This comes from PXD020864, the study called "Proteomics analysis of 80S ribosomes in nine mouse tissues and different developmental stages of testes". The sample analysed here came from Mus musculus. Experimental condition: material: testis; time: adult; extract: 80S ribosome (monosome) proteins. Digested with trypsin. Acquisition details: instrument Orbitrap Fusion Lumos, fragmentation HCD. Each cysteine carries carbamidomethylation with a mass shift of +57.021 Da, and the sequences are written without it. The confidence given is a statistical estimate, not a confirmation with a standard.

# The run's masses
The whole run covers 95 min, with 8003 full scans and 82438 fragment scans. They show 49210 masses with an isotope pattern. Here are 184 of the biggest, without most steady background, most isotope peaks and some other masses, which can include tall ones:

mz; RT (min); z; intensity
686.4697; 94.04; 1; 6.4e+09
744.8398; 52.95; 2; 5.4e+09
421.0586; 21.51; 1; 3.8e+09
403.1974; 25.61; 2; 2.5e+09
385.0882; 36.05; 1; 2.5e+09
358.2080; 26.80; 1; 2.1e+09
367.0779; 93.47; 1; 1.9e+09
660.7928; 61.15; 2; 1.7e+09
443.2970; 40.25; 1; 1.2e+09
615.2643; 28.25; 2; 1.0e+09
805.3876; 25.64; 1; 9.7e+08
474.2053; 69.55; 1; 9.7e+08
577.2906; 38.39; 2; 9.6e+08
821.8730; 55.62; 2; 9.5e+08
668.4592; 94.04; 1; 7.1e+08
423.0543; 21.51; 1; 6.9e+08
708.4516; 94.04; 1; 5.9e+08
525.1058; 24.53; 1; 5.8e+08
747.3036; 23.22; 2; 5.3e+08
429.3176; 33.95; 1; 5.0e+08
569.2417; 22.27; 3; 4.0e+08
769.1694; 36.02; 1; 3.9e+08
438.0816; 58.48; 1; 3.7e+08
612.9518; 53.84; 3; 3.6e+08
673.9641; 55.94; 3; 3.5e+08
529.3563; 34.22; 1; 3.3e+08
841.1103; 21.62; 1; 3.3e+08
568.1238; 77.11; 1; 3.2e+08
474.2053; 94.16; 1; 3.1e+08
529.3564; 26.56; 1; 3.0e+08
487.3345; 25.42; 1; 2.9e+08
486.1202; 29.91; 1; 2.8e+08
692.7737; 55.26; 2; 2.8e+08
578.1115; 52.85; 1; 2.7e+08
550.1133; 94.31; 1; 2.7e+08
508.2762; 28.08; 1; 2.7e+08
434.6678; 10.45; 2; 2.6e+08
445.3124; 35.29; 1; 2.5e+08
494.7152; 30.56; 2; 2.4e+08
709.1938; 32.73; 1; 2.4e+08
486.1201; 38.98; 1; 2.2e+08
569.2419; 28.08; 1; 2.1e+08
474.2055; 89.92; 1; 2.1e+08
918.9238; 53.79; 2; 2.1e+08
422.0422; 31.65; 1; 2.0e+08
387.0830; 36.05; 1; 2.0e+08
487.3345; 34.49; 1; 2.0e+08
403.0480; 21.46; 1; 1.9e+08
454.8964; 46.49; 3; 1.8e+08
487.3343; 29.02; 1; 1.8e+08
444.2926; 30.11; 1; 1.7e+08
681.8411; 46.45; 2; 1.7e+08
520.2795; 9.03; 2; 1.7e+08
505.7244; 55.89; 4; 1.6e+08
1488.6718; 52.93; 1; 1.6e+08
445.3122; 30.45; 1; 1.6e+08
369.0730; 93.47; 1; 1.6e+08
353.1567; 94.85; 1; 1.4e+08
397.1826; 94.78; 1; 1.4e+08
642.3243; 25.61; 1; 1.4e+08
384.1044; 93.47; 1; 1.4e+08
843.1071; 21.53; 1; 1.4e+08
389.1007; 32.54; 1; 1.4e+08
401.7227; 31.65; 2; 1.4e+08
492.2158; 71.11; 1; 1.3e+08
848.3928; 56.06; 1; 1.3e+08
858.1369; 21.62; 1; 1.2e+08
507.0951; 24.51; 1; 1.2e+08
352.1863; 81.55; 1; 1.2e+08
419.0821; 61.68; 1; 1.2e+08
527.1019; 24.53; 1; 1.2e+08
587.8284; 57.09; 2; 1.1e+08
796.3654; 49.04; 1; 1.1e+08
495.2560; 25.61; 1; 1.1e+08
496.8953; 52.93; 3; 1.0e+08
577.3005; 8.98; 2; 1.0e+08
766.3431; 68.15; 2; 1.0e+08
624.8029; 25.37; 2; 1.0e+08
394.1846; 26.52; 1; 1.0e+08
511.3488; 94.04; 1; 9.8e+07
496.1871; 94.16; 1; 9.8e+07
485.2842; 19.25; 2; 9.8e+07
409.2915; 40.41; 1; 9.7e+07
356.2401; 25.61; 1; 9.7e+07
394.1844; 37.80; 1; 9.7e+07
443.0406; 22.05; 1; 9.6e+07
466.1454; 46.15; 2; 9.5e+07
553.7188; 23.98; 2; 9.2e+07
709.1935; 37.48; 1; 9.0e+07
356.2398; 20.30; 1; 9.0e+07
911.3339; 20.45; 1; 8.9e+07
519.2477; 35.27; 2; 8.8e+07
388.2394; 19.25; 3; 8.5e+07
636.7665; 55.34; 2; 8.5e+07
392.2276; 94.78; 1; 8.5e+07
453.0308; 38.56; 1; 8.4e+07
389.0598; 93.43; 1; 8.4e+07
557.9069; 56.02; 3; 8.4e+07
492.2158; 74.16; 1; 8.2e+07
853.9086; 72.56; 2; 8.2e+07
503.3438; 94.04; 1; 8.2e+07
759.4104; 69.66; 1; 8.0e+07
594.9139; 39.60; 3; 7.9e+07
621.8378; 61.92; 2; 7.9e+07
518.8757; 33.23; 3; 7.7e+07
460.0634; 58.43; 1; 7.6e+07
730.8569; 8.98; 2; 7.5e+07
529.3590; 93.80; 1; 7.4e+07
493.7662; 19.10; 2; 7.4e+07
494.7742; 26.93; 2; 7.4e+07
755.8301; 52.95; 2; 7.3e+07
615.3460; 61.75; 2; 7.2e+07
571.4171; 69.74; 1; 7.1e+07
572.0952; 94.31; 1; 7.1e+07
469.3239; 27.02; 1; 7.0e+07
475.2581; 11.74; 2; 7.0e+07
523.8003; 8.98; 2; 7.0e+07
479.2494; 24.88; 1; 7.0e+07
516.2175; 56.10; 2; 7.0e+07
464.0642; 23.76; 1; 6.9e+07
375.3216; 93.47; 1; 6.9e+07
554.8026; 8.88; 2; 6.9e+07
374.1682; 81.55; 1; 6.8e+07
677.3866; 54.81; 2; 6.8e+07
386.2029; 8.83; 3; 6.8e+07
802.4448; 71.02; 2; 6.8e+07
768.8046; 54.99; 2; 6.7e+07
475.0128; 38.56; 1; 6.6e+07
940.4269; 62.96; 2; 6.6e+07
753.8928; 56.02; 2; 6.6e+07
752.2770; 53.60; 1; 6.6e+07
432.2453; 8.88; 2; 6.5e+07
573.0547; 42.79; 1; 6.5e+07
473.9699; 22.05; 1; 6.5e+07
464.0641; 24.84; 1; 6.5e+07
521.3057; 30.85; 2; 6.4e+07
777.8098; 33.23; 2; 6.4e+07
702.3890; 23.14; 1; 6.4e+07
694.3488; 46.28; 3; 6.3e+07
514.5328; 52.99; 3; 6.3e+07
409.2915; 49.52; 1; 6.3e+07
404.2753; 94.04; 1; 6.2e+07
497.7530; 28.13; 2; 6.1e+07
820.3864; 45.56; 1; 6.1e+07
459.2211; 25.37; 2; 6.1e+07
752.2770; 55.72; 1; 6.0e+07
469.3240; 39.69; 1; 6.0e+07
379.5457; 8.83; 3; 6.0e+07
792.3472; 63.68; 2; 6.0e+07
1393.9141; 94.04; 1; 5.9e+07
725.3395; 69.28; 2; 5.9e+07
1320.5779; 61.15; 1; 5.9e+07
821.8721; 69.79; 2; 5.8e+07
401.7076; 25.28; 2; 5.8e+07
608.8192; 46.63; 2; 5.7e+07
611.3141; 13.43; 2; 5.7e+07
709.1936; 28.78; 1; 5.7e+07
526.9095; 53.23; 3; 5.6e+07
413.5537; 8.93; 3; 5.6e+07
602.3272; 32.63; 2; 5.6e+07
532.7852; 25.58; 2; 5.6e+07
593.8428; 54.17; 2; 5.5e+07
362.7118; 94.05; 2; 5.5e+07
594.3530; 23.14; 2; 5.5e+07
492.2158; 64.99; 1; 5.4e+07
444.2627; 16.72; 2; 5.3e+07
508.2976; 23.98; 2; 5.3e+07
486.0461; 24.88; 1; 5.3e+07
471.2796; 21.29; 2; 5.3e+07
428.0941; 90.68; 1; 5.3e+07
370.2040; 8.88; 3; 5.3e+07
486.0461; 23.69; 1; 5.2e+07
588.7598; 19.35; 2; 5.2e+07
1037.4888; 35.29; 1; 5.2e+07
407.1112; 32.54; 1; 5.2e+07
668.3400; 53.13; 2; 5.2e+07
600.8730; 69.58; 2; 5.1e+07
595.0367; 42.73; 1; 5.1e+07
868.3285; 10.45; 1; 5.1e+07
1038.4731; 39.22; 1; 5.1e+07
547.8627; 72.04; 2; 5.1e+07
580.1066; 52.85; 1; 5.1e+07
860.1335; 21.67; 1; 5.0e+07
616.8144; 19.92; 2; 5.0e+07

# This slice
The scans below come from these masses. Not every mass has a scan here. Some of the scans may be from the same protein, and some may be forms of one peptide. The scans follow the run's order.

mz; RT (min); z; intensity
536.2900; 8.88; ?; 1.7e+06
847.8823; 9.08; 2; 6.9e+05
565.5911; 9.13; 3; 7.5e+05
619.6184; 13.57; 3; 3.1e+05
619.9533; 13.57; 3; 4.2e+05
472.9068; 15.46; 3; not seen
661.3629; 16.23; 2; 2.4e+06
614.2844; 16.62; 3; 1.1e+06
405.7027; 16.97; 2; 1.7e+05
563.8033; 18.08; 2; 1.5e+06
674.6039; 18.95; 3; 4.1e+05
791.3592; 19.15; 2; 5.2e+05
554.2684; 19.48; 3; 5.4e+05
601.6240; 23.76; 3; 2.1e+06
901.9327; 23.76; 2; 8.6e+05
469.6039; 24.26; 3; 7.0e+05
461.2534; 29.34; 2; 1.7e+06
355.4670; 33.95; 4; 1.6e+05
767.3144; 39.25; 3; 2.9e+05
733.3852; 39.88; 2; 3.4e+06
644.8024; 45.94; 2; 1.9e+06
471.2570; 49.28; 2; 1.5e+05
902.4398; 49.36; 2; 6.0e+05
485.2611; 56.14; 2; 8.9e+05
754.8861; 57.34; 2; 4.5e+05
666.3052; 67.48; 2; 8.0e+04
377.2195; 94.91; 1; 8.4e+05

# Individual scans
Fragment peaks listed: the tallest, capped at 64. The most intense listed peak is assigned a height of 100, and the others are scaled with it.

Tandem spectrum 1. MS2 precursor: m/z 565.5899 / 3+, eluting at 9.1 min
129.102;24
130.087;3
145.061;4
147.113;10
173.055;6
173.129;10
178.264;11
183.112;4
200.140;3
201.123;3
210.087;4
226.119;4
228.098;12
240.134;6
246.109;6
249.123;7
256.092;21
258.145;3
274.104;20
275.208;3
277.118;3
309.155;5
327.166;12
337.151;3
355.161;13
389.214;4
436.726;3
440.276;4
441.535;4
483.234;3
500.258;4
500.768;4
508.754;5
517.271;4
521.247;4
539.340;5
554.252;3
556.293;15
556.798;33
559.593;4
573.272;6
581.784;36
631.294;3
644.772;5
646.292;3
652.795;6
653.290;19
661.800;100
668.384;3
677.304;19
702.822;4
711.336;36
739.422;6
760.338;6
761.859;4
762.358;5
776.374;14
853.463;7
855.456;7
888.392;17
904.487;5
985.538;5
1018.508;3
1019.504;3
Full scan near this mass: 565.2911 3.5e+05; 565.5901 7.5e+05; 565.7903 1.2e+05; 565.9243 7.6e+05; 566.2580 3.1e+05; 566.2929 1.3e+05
Leading candidate: DGTVCGSNKVCQNQK
Confidence in the match: firm
From: Disintegrin and metalloproteinase domain-containing protein 2 (Adam2, Q60718)
Peak identities:
- 129.102: y1-H2O
- 130.087: y1-NH3
- 145.061: a2
- 147.113: y1
- 173.055: b2
- 173.129: int TV-CO
- 183.112: int TV-H2O
- 201.123: int TV
- 246.109: a3
- 256.092: b3-H2O
- 258.145: y2-NH3
- 274.104: b3
- 355.161: b4-H2O
- 389.214: y3
- 517.271: y4
- 559.593: prec-H2O 3+
- 573.272: y10-NH3 2+
- 581.784: y10 2+
- 644.772: b12-H2O 2+
- 652.795: y11-H2O 2+
- 653.290: y11-NH3 2+
- 661.800: y11 2+
- 677.304: y5
- 702.822: y12-NH3 2+
- 711.336: y12 2+
- 761.859: y13 2+
- 762.358: y13 2+ M+1
- 776.374: y6
- 1018.508: y8
- 1019.504: y8 M+1

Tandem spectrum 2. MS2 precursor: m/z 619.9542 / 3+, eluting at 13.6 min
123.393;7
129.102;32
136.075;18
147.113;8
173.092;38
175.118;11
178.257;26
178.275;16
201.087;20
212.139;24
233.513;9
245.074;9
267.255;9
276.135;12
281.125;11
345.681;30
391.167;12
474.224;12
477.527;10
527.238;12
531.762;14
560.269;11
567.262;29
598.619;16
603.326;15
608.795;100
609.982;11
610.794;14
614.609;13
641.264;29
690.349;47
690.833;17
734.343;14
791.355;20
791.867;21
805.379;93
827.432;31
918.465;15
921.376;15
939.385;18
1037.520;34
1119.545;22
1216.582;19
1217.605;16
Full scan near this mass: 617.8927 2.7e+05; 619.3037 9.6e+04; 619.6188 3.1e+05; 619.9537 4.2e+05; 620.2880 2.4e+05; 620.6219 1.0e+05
Leading candidate: M(ox)KDSYPGGSIDSGNKER at M+1
Confidence in the match: firm
From: Disintegrin and metalloproteinase domain-containing protein 2 (Adam2, Q60718)
Peak identities:
- 136.075: imm Y
- 175.118: y1
- 212.139: b2-CH4SO
- 276.135: b2
- 345.681: y6 2+
- 391.167: b3
- 531.762: y10 2+
- 560.269: y11 2+
- 603.326: y5
- 608.795: y12 2+
- 641.264: b5
- 690.349: y6
- 791.355: y15 2+
- 805.379: y7
- 918.465: y8
- 921.376: b9-H2O
- 939.385: b9
- 1119.545: y11
- 1216.582: y12

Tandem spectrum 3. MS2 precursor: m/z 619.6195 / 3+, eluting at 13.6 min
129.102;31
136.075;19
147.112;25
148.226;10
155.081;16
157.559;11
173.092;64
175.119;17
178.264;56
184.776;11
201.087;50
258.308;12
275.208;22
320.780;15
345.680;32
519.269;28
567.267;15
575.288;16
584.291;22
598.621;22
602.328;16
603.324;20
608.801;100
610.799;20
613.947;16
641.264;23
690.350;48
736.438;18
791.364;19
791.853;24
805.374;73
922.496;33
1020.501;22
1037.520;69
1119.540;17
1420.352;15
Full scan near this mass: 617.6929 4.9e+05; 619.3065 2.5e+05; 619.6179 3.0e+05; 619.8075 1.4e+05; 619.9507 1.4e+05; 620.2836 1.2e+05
Leading candidate: M(ox)KDSYPGGSIDSGNKER
Confidence in the match: good
From: Disintegrin and metalloproteinase domain-containing protein 2 (Adam2, Q60718)
Peak identities:
- 136.075: imm Y
- 175.119: y1
- 345.680: y6 2+
- 603.324: y5
- 608.801: y12 2+
- 613.947: prec-NH3 3+
- 641.264: b5
- 690.350: y6
- 791.364: y15 2+
- 805.374: y7
- 1119.540: y11

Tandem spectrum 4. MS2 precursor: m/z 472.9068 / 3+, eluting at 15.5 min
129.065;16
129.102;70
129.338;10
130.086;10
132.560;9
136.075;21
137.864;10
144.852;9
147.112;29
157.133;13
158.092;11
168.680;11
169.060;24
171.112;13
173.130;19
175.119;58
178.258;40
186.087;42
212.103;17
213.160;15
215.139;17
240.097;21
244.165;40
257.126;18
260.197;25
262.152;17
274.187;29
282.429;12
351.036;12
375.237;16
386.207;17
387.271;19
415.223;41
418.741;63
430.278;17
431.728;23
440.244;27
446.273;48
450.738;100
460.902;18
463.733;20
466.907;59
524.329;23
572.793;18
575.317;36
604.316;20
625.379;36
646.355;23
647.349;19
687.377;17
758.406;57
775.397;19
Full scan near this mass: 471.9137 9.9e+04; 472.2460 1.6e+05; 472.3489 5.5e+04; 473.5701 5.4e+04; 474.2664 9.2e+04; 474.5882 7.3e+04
Leading candidate: QQQEKEAEALSR
Confidence in the match: firm
From: Partner of Y14 and mago (Pym1, Q8CHP5)
Peak identities:
- 158.092: y1-NH3
- 175.119: y1
- 240.097: b2-NH3
- 257.126: b2
- 262.152: y2
- 375.237: y3
- 386.207: int QEK
- 446.273: y4
- 466.907: prec-H2O 3+
- 575.317: y5
- 646.355: y6
- 775.397: y7

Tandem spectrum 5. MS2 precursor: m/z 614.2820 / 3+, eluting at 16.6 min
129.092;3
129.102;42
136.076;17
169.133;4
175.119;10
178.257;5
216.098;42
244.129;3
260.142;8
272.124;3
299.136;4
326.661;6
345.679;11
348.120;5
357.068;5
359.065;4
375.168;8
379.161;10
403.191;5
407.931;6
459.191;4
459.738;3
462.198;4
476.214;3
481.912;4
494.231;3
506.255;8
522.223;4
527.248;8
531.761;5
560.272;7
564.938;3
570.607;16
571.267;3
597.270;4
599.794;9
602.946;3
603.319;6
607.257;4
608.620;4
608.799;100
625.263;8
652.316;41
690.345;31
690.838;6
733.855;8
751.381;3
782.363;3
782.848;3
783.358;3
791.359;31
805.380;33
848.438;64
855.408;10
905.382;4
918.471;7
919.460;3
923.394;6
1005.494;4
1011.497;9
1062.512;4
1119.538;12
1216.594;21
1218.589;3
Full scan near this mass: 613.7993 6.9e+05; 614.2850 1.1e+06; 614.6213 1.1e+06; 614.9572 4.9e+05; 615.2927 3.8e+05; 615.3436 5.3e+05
Against scan 3, the neutral mass is about 16.01 Da lighter. Recurring here: scan 3's y1, y5, y6, y6 2+, y7, y11, y12 2+ and y15 2+. Moved by the same mass: scan 3's b5 to 625.263.
Leading candidate: MKDSYPGGSIDSGNKER
Confidence in the match: good
From: Disintegrin and metalloproteinase domain-containing protein 2 (Adam2, Q60718)
Peak identities:
- 136.076: imm Y
- 175.119: y1
- 244.129: int KD
- 260.142: b2
- 299.136: int PGGS
- 345.679: y6 2+
- 375.168: b3
- 403.191: y7 2+
- 459.738: y8 2+
- 462.198: b4
- 527.248: int PGGSID
- 531.761: y10 2+
- 560.272: y11 2+
- 570.607: y16 3+
- 597.270: a5
- 599.794: y12-H2O 2+
- 603.319: y5
- 607.257: b5-H2O
- 608.799: y12 2+
- 625.263: b5
- 690.345: y6
- 733.855: y14 2+
- 782.363: y15-H2O 2+
- 782.848: y15-NH3 2+
- 791.359: y15 2+
- 805.380: y7
- 855.408: y16 2+
- 905.382: b9-H2O
- 918.471: y8
- 923.394: b9
- 1005.494: y9
- 1062.512: y10
- 1119.538: y11
- 1216.594: y12

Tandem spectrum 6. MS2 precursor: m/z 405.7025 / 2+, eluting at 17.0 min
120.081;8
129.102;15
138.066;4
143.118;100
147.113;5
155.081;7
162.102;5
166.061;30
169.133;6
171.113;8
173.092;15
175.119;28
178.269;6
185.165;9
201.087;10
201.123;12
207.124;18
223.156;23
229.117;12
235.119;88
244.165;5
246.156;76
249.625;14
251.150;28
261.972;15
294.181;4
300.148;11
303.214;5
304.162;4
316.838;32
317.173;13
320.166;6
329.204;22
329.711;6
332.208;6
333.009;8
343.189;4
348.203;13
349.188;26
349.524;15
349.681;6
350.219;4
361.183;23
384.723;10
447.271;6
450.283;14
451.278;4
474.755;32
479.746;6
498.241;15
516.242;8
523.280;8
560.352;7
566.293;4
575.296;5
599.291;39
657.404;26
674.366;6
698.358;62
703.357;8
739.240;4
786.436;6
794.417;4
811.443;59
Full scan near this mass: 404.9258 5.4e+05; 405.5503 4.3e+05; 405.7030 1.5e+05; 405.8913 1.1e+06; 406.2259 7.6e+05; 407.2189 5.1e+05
Leading candidate: unknown
Several fragments fit a peptide of similar m/z: GIPHLVTHDAR, charge 3, m/z 405.89; its peaks: b2 171.113, y1 175.119, y2 246.156, y3 361.183, y4 498.241, y5 599.291, y6 698.358, y7 811.443

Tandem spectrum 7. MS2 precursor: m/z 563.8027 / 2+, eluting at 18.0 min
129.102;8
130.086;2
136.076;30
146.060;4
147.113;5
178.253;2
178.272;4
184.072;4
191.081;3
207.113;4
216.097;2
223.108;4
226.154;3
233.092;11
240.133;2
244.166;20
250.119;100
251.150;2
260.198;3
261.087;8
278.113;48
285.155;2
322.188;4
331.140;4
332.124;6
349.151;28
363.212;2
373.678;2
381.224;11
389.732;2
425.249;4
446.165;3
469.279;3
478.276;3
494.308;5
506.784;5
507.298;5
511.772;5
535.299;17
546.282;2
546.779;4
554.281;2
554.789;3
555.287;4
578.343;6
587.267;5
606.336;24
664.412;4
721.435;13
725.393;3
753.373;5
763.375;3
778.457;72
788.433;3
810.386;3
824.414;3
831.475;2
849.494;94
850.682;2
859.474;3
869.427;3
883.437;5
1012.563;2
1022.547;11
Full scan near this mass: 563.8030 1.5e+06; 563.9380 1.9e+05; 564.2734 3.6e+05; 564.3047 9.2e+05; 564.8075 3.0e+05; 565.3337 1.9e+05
Leading candidate: NYAGGVALHPK
Confidence in the match: firm
From: Disintegrin and metalloproteinase domain-containing protein 2 (Adam2, Q60718)
Peak identities:
- 129.102: y1-H2O
- 130.086: y1-NH3
- 136.076: imm Y
- 147.113: y1
- 226.154: y2-H2O
- 244.166: y2
- 250.119: a2
- 251.150: int LH
- 261.087: b2-NH3
- 278.113: b2
- 285.155: int AGGV
- 322.188: int ALH
- 331.140: b3-H2O
- 332.124: b3-NH3
- 349.151: b3
- 363.212: y3-H2O
- 381.224: y3
- 389.732: y8 2+
- 425.249: y9 2+
- 446.165: b5-NH3
- 494.308: y4
- 506.784: y10 2+
- 555.287: prec-NH3 2+
- 664.412: y6
- 721.435: y7
- 778.457: y8
- 849.494: y9
- 883.437: b9
- 1012.563: y10

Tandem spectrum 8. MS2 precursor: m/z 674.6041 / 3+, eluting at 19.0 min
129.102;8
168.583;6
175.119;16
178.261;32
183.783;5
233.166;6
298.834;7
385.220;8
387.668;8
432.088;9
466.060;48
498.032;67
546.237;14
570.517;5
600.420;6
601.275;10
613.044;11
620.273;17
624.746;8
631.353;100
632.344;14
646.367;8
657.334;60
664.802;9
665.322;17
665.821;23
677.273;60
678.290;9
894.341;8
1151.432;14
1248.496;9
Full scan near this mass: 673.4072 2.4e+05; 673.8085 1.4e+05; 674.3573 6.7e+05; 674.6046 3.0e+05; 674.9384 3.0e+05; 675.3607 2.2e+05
Leading candidate: KGCAEMPPPCCNPDTCK
Confidence in the match: good
From: Disintegrin and metalloproteinase domain-containing protein 2 (Adam2, Q60718)
Peak identities:
- 129.102: y1-H2O
- 387.668: b7 2+
- 546.237: b5
- 620.273: y5
- 624.746: y10 2+
- 677.273: b6
- 894.341: y7
- 1151.432: y9
- 1248.496: y10

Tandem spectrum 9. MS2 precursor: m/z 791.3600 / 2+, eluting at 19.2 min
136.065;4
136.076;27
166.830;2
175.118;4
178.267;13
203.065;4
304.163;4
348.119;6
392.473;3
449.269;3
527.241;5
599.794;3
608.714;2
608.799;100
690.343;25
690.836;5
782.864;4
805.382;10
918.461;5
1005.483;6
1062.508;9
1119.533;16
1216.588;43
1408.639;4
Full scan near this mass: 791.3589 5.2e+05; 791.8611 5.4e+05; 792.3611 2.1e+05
Relative to scan 5, this peptide measures about 259.12 Da lighter. Shared peaks include scan 5's y6, y7, y8, y9, y10, y11, y12 and y12 2+.
Leading candidate: DSYPGGSIDSGNKER
Confidence in the match: firm
From: Disintegrin and metalloproteinase domain-containing protein 2 (Adam2, Q60718)
Peak identities:
- 136.076: imm Y
- 175.118: y1
- 203.065: b2
- 304.163: y2
- 348.119: b3-H2O
- 527.241: int PGGSID
- 599.794: y12-H2O 2+
- 608.799: y12 2+
- 690.343: y6
- 805.382: y7
- 918.461: y8
- 1005.483: y9
- 1062.508: y10
- 1119.533: y11
- 1216.588: y12

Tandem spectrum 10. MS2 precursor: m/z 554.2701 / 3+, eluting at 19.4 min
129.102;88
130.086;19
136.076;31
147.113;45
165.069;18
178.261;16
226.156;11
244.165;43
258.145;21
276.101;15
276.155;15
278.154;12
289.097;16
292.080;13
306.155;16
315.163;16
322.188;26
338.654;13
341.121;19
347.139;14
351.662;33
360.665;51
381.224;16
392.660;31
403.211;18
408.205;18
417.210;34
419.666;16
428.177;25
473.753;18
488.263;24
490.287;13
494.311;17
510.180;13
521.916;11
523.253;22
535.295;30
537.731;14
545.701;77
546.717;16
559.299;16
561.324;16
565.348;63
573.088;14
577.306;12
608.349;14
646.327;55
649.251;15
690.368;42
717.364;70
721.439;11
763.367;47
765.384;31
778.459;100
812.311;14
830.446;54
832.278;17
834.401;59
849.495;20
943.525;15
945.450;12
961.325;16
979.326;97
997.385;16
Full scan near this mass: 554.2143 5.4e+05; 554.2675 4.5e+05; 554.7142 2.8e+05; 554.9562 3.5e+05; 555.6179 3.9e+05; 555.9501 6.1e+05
Against scan 7, the neutral mass is about 534.20 Da heavier. Shared peaks include that scan's y1, y2, y3, y4, y7, y8 and y9. Shifted by that mass: that scan's b2 to 812.311 (b6 here).
Leading candidate: MCDKNYAGGVALHPK
Confidence in the match: firm
From: Disintegrin and metalloproteinase domain-containing protein 2 (Adam2, Q60718)
Peak identities:
- 129.102: y1-H2O
- 130.086: y1-NH3
- 136.076: imm Y
- 147.113: y1
- 226.156: y2-H2O
- 244.165: y2
- 292.080: b2
- 381.224: y3
- 494.311: y4
- 565.348: y5
- 649.251: b5
- 721.439: y7
- 765.384: y14 2+
- 778.459: y8
- 812.311: b6
- 849.495: y9
- 997.385: b9
Apparently also in the isolation window: HALHCTILASAGQQR, charge 3, m/z 554.95; its peaks: b3 322.188, y4 488.263, y5 559.299, y6 646.327, y7 717.364, y8 830.446

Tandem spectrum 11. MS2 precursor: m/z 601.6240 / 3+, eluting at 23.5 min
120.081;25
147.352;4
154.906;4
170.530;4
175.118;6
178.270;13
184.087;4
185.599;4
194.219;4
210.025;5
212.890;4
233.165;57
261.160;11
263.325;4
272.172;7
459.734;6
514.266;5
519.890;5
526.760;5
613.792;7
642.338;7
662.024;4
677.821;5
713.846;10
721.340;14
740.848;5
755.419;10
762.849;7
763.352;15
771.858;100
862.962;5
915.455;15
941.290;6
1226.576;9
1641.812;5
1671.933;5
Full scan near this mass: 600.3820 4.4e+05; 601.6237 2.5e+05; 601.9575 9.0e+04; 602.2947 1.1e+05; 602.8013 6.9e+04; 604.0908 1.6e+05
Leading candidate: FITSQSSHCLQNQPR
Confidence in the match: firm
From: Disintegrin and metalloproteinase domain-containing protein 2 (Adam2, Q60718)
Peak identities:
- 120.081: imm F
- 175.118: y1
- 233.165: a2
- 261.160: b2
- 272.172: y2
- 514.266: y4
- 526.760: y8 2+
- 613.792: y10 2+
- 642.338: y5
- 677.821: y11 2+
- 721.340: y12 2+
- 755.419: y6
- 762.849: y13-H2O 2+
- 763.352: y13-NH3 2+
- 771.858: y13 2+
- 915.455: y7
- 1226.576: y10

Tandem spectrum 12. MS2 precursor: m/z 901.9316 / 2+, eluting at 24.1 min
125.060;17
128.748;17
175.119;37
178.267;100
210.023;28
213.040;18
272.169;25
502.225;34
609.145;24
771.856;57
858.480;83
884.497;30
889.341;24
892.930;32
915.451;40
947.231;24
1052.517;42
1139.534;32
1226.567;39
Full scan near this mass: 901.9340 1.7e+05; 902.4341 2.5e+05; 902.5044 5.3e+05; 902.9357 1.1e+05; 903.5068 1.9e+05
Same neutral mass as scan 11, at another charge. Shared peaks include that scan's y1, y2, y7, y10 and y13 2+.
Leading candidate: FITSQSSHCLQNQPR
Confidence in the match: firm
From: Disintegrin and metalloproteinase domain-containing protein 2 (Adam2, Q60718)
Peak identities:
- 175.119: y1
- 272.169: y2
- 771.856: y13 2+
- 892.930: prec-H2O 2+
- 915.451: y7
- 1052.517: y8
- 1139.534: y9
- 1226.567: y10

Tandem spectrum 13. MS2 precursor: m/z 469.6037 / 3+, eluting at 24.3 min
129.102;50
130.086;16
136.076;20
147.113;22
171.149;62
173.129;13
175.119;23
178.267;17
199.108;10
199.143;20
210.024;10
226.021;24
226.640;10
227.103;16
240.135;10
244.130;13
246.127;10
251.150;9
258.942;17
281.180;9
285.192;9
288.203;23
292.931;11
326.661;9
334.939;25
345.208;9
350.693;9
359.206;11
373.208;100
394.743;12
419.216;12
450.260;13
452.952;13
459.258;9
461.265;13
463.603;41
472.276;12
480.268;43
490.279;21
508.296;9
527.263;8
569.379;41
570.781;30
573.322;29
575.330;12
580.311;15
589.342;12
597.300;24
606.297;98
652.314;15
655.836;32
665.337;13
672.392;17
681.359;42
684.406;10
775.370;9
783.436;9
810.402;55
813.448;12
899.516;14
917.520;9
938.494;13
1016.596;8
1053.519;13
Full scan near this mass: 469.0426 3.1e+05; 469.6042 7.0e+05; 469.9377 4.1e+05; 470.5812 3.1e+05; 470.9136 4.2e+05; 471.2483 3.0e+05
Leading candidate: EKLHVQVTVPEK
Confidence in the match: firm
From: Disintegrin and metalloproteinase domain-containing protein 2 (Adam2, Q60718)
Peak identities:
- 129.102: y1-H2O
- 130.086: y1-NH3
- 147.113: y1
- 240.135: b2-H2O
- 359.206: b6-H2O 2+
- 373.208: y3
- 450.260: y8 2+
- 459.258: b8-H2O 2+
- 463.603: prec-H2O 3+
- 472.276: y4
- 490.279: b4-H2O
- 508.296: b4
- 573.322: y5
- 575.330: y10 2+
- 589.342: b5-H2O
- 672.392: y6
- 783.436: y7-NH3
- 899.516: y8
- 917.520: b8-H2O
- 1016.596: b9-H2O

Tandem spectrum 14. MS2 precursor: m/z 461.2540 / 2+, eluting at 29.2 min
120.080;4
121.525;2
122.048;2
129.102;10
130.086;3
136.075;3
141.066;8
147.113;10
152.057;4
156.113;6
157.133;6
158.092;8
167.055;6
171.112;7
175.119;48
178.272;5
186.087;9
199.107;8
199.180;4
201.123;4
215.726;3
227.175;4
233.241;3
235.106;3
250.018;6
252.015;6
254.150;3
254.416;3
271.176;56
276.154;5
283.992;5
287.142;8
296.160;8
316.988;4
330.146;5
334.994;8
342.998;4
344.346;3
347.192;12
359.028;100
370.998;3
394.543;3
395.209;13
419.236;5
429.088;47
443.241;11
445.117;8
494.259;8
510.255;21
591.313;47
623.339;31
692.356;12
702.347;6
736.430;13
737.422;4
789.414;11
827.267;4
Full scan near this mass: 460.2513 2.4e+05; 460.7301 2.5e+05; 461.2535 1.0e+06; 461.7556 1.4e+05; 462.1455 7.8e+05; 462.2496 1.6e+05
Leading candidate: GGALLYAEK
Confidence in the match: firm
From: Disintegrin and metalloproteinase domain-containing protein 2 (Adam2, Q60718)
Peak identities:
- 129.102: y1-H2O
- 130.086: y1-NH3
- 136.075: imm Y
- 147.113: y1
- 158.092: a3
- 186.087: b3
- 276.154: y2
- 347.192: y3
- 510.255: y4
- 623.339: y5

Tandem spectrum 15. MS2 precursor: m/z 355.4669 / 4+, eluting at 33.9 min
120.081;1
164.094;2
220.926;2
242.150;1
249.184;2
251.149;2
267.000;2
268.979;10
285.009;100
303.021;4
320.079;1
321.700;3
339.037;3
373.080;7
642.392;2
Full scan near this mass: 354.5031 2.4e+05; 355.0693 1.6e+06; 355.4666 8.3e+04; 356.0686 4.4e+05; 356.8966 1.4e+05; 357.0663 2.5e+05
Leading candidate: LHVQVTVPEKIR
Confidence in the match: tentative
From: Disintegrin and metalloproteinase domain-containing protein 2 (Adam2, Q60718), if the peptide is right
Peak identities:
- 251.149: b2
- 321.700: y5 2+
- 642.392: y5

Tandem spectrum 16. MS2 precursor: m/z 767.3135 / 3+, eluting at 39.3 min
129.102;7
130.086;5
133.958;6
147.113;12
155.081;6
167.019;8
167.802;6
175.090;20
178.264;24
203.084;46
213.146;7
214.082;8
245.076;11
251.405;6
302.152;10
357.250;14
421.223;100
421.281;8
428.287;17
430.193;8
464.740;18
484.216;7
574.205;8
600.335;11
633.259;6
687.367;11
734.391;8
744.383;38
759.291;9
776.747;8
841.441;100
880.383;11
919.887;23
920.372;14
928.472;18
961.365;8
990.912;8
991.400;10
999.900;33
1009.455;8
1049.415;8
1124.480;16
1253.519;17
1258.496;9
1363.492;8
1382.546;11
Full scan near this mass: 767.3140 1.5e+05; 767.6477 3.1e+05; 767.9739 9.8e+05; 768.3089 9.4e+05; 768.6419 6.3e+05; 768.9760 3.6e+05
Leading candidate: MAVCGNGEVEEDEICDCGKK
Confidence in the match: good
From: Disintegrin and metalloproteinase domain-containing protein 2 (Adam2, Q60718)
Peak identities:
- 129.102: y1-H2O
- 130.086: y1-NH3
- 147.113: y1
- 175.090: a2
- 203.084: b2
- 302.152: b3
- 633.259: b6
- 919.887: y16 2+
- 991.400: y17-NH3 2+
- 999.900: y17 2+
- 1009.455: y8
- 1049.415: y18 2+
- 1124.480: y9
- 1253.519: y10
- 1382.546: y11

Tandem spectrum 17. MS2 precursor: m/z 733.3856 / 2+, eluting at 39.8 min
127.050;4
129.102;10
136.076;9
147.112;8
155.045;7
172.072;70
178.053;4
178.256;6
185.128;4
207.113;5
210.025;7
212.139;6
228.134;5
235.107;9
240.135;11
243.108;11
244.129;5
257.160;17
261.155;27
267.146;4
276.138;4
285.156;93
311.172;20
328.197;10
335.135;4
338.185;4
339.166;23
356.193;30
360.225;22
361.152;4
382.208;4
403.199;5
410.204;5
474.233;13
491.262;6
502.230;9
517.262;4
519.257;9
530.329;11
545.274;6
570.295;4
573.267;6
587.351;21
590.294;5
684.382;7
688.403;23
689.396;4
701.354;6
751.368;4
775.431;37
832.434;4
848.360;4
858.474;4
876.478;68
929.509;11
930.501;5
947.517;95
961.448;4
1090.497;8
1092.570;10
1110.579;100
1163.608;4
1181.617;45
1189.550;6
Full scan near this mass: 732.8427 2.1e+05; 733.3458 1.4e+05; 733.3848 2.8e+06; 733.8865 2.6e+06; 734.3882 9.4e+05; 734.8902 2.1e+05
Leading candidate: GNLAYATSTGGIVNK
Confidence in the match: firm
From: Isoaspartyl peptidase/L-asparaginase (Asrgl1, Q8C0M9)
Peak identities:
- 129.102: y1-H2O
- 136.076: imm Y
- 147.112: y1
- 155.045: b2-NH3
- 172.072: b2
- 185.128: int LA
- 207.113: int AY-CO
- 228.134: int NL
- 235.107: int AY
- 244.129: y2-NH3
- 257.160: a3
- 261.155: y2
- 267.146: b3-H2O
- 285.156: b3
- 328.197: a4
- 338.185: b4-H2O
- 339.166: b4-NH3
- 356.193: b4
- 360.225: y3
- 491.262: a5
- 502.230: b5-NH3
- 519.257: b5
- 530.329: y5
- 573.267: b6-NH3
- 587.351: y6
- 590.294: b6
- 688.403: y7
- 775.431: y8
- 858.474: y9-H2O
- 876.478: y9
- 929.509: y10-H2O
- 947.517: y10
- 1092.570: y11-H2O
- 1110.579: y11
- 1163.608: y12-H2O
- 1181.617: y12

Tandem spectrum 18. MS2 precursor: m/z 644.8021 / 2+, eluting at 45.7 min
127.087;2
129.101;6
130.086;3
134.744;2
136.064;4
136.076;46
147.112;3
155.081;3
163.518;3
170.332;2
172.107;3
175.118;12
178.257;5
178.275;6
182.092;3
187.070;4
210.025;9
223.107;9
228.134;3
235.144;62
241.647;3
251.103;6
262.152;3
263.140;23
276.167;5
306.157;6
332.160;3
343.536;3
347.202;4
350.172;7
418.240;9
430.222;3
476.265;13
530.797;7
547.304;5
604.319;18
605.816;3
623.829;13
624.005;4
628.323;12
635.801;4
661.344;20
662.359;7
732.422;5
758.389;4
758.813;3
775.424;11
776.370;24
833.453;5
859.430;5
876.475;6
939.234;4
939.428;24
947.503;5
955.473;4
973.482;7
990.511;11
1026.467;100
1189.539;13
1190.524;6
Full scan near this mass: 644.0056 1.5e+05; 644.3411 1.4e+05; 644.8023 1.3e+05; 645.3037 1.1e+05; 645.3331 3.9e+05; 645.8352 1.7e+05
Leading candidate: VYSYDNAGIMR
Confidence in the match: firm
From: Disintegrin and metalloproteinase domain-containing protein 2 (Adam2, Q60718)
Peak identities:
- 136.076: imm Y
- 175.118: y1
- 223.107: int YS-CO
- 235.144: a2
- 251.103: int YS
- 263.140: b2
- 306.157: y2
- 332.160: b3-H2O
- 350.172: b3
- 476.265: y4
- 547.304: y5
- 635.801: prec-H2O 2+
- 661.344: y6
- 776.370: y7
- 939.428: y8
- 1026.467: y9
- 1189.539: y10

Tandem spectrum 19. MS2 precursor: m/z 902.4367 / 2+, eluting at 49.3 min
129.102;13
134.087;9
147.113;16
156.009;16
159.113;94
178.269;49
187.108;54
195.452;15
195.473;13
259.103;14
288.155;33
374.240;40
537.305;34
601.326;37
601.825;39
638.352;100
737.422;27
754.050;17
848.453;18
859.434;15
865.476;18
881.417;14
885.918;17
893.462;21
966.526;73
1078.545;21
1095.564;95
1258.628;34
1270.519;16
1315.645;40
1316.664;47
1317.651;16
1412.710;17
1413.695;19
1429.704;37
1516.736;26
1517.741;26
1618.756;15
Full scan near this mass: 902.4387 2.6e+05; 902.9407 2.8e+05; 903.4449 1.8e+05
Leading candidate: SVTSNGYETQVTYNLK
Confidence in the match: firm
From: Disintegrin and metalloproteinase domain-containing protein 2 (Adam2, Q60718)
Peak identities:
- 129.102: y1-H2O
- 147.113: y1
- 159.113: a2
- 187.108: b2
- 259.103: int SNG
- 288.155: b3
- 374.240: y3
- 537.305: y4
- 638.352: y5
- 737.422: y6
- 848.453: y7-NH3
- 865.476: y7
- 966.526: y8
- 1078.545: y9-NH3
- 1095.564: y9
- 1258.628: y10
- 1315.645: y11
- 1429.704: y12
- 1516.736: y13
- 1517.741: y13 M+1

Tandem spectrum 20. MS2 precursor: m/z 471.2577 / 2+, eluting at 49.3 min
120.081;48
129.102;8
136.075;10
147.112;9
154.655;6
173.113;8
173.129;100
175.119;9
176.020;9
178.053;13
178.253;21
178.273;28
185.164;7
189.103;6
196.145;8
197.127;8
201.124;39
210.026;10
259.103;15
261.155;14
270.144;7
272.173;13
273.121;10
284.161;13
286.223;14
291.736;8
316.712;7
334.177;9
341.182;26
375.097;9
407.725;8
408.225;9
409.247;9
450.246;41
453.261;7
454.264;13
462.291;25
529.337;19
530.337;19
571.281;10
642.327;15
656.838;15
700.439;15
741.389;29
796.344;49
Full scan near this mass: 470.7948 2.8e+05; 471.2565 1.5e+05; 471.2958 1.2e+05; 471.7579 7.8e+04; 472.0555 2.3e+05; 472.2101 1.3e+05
Leading candidate: SIVAYFNK
Confidence in the match: firm
From: Unconventional myosin-VIIa (Myo7a, P97479)
Peak identities:
- 120.081: imm F
- 129.102: y1-H2O
- 136.075: imm Y
- 147.112: y1
- 173.129: a2
- 201.124: b2
- 261.155: y2
- 334.177: int VAY
- 408.225: y3
- 571.281: y4
- 642.327: y5
- 741.389: y6

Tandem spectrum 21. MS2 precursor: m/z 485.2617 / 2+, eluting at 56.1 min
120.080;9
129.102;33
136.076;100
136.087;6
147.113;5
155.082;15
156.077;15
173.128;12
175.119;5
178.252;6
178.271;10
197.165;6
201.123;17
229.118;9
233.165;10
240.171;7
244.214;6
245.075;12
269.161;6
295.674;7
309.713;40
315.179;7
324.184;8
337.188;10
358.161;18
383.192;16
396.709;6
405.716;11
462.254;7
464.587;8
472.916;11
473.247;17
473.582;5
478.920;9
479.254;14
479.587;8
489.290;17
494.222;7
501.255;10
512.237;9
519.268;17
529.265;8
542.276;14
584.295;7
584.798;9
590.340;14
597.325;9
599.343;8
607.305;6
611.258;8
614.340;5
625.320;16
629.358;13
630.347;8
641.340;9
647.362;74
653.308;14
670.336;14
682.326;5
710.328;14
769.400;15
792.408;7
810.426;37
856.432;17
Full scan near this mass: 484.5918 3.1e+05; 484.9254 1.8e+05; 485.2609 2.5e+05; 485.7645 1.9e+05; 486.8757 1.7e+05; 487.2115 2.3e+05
Leading candidate: LSVQCLLH
Confidence in the match: good
From: Glutathione S-transferase theta-3 (Gstt3, Q99L20)
Peak identities:
- 156.077: y1
- 173.128: a2
- 201.123: b2
- 269.161: y2
- 542.276: y4
- 653.308: y5-NH3
- 670.336: y5
- 769.400: y6
- 856.432: y7

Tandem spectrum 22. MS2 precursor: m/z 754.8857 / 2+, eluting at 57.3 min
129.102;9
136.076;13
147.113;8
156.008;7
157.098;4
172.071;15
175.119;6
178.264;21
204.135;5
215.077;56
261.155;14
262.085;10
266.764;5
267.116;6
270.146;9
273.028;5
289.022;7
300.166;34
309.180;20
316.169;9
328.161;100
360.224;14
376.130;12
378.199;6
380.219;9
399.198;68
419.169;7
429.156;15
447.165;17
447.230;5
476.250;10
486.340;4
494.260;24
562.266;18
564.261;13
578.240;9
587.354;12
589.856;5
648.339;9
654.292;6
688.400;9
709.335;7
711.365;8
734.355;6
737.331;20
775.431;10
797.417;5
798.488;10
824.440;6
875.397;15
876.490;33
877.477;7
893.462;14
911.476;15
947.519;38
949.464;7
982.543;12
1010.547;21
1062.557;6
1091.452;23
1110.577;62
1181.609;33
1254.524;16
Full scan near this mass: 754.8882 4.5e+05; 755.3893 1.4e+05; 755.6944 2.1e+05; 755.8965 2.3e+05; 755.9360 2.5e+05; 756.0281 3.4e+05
Relative to scan 17, the neutral mass is about 43.00 Da heavier. Shared peaks include scan 17's y3, y6, y7, y8, y9, y10, y11 and y12. Shifted by that mass: that scan's b2 to 215.077, b3 to 328.161, b4 to 399.198, b5 to 562.266.
Leading candidate: (carb)-GNLAYATSTGGIVNK
Confidence in the match: good
From: Isoaspartyl peptidase/L-asparaginase (Asrgl1, Q8C0M9)
Peak identities:
- 129.102: y1-H2O
- 136.076: imm Y
- 147.113: y1
- 215.077: b2
- 261.155: y2
- 300.166: a3
- 328.161: b3
- 360.224: y3
- 399.198: b4
- 562.266: b5
- 587.354: y6
- 688.400: y7
- 734.355: b7
- 775.431: y8
- 876.490: y9
- 947.519: y10
- 1110.577: y11
- 1181.609: y12

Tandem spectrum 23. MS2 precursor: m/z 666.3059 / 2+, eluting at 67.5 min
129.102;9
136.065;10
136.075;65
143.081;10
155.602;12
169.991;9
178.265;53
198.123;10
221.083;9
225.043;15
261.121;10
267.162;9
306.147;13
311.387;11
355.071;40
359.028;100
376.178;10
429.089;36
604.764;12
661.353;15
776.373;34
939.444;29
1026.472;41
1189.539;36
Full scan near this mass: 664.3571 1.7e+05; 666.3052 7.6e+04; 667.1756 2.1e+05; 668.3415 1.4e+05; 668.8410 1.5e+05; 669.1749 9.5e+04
Compared with scan 18, this peptide measures about 43.01 Da heavier. Recurring here: scan 18's y6, y7, y8 and y10. Moved by the same mass: scan 18's b2 to 306.147.
Leading candidate: (carb)-VYSYDNAGIMR
Confidence in the match: fair
From: Disintegrin and metalloproteinase domain-containing protein 2 (Adam2, Q60718), if the peptide is right
Peak identities:
- 136.075: imm Y
- 143.081: b1
- 306.147: b2
- 661.353: y6
- 776.373: y7
- 939.444: y8
- 1026.472: b9
- 1189.539: y10

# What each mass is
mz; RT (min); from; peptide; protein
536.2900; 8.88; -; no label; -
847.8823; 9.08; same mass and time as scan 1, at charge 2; DGTVCGSNKVCQNQK; Adam2
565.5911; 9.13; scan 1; DGTVCGSNKVCQNQK; Adam2
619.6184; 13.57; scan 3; M(ox)KDSYPGGSIDSGNKER; Adam2
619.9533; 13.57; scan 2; M(ox)KDSYPGGSIDSGNKER at M+1; Adam2
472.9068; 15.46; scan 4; QQQEKEAEALSR; Pym1
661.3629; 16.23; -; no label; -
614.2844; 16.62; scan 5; MKDSYPGGSIDSGNKER; Adam2
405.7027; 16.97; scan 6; no label; -
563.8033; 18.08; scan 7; NYAGGVALHPK; Adam2
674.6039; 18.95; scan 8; KGCAEMPPPCCNPDTCK; Adam2
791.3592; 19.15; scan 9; DSYPGGSIDSGNKER; Adam2
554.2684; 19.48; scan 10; MCDKNYAGGVALHPK; Adam2
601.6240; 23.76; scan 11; FITSQSSHCLQNQPR; Adam2
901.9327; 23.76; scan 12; FITSQSSHCLQNQPR; Adam2
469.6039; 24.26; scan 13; EKLHVQVTVPEK; Adam2
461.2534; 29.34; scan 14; GGALLYAEK; Adam2
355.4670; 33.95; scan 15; LHVQVTVPEKIR (uncertain); Adam2, if the peptide is right
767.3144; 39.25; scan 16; MAVCGNGEVEEDEICDCGKK; Adam2
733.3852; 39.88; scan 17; GNLAYATSTGGIVNK; Asrgl1
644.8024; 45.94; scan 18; VYSYDNAGIMR; Adam2
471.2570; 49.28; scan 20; SIVAYFNK; Myo7a
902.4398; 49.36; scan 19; SVTSNGYETQVTYNLK; Adam2
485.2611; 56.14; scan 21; LSVQCLLH; Gstt3
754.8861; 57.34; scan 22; (carb)-GNLAYATSTGGIVNK; Asrgl1
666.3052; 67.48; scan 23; (carb)-VYSYDNAGIMR (uncertain); Adam2, if the peptide is right
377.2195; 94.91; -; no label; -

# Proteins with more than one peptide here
- Scans 1, 2, 3, 5, 7, 8, 9, 10, 11, 12, 13, 14, 16, 18 and 19: 12 peptides of Disintegrin and metalloproteinase domain-containing protein 2 (Adam2, Q60718). These scans cover residues 27-38, 41-56, 78-88, 154-162, 292-306, 368-382, 389-424, 594-608 and 650-666 of its 735 residues. Scans 15 and 23 may belong here too.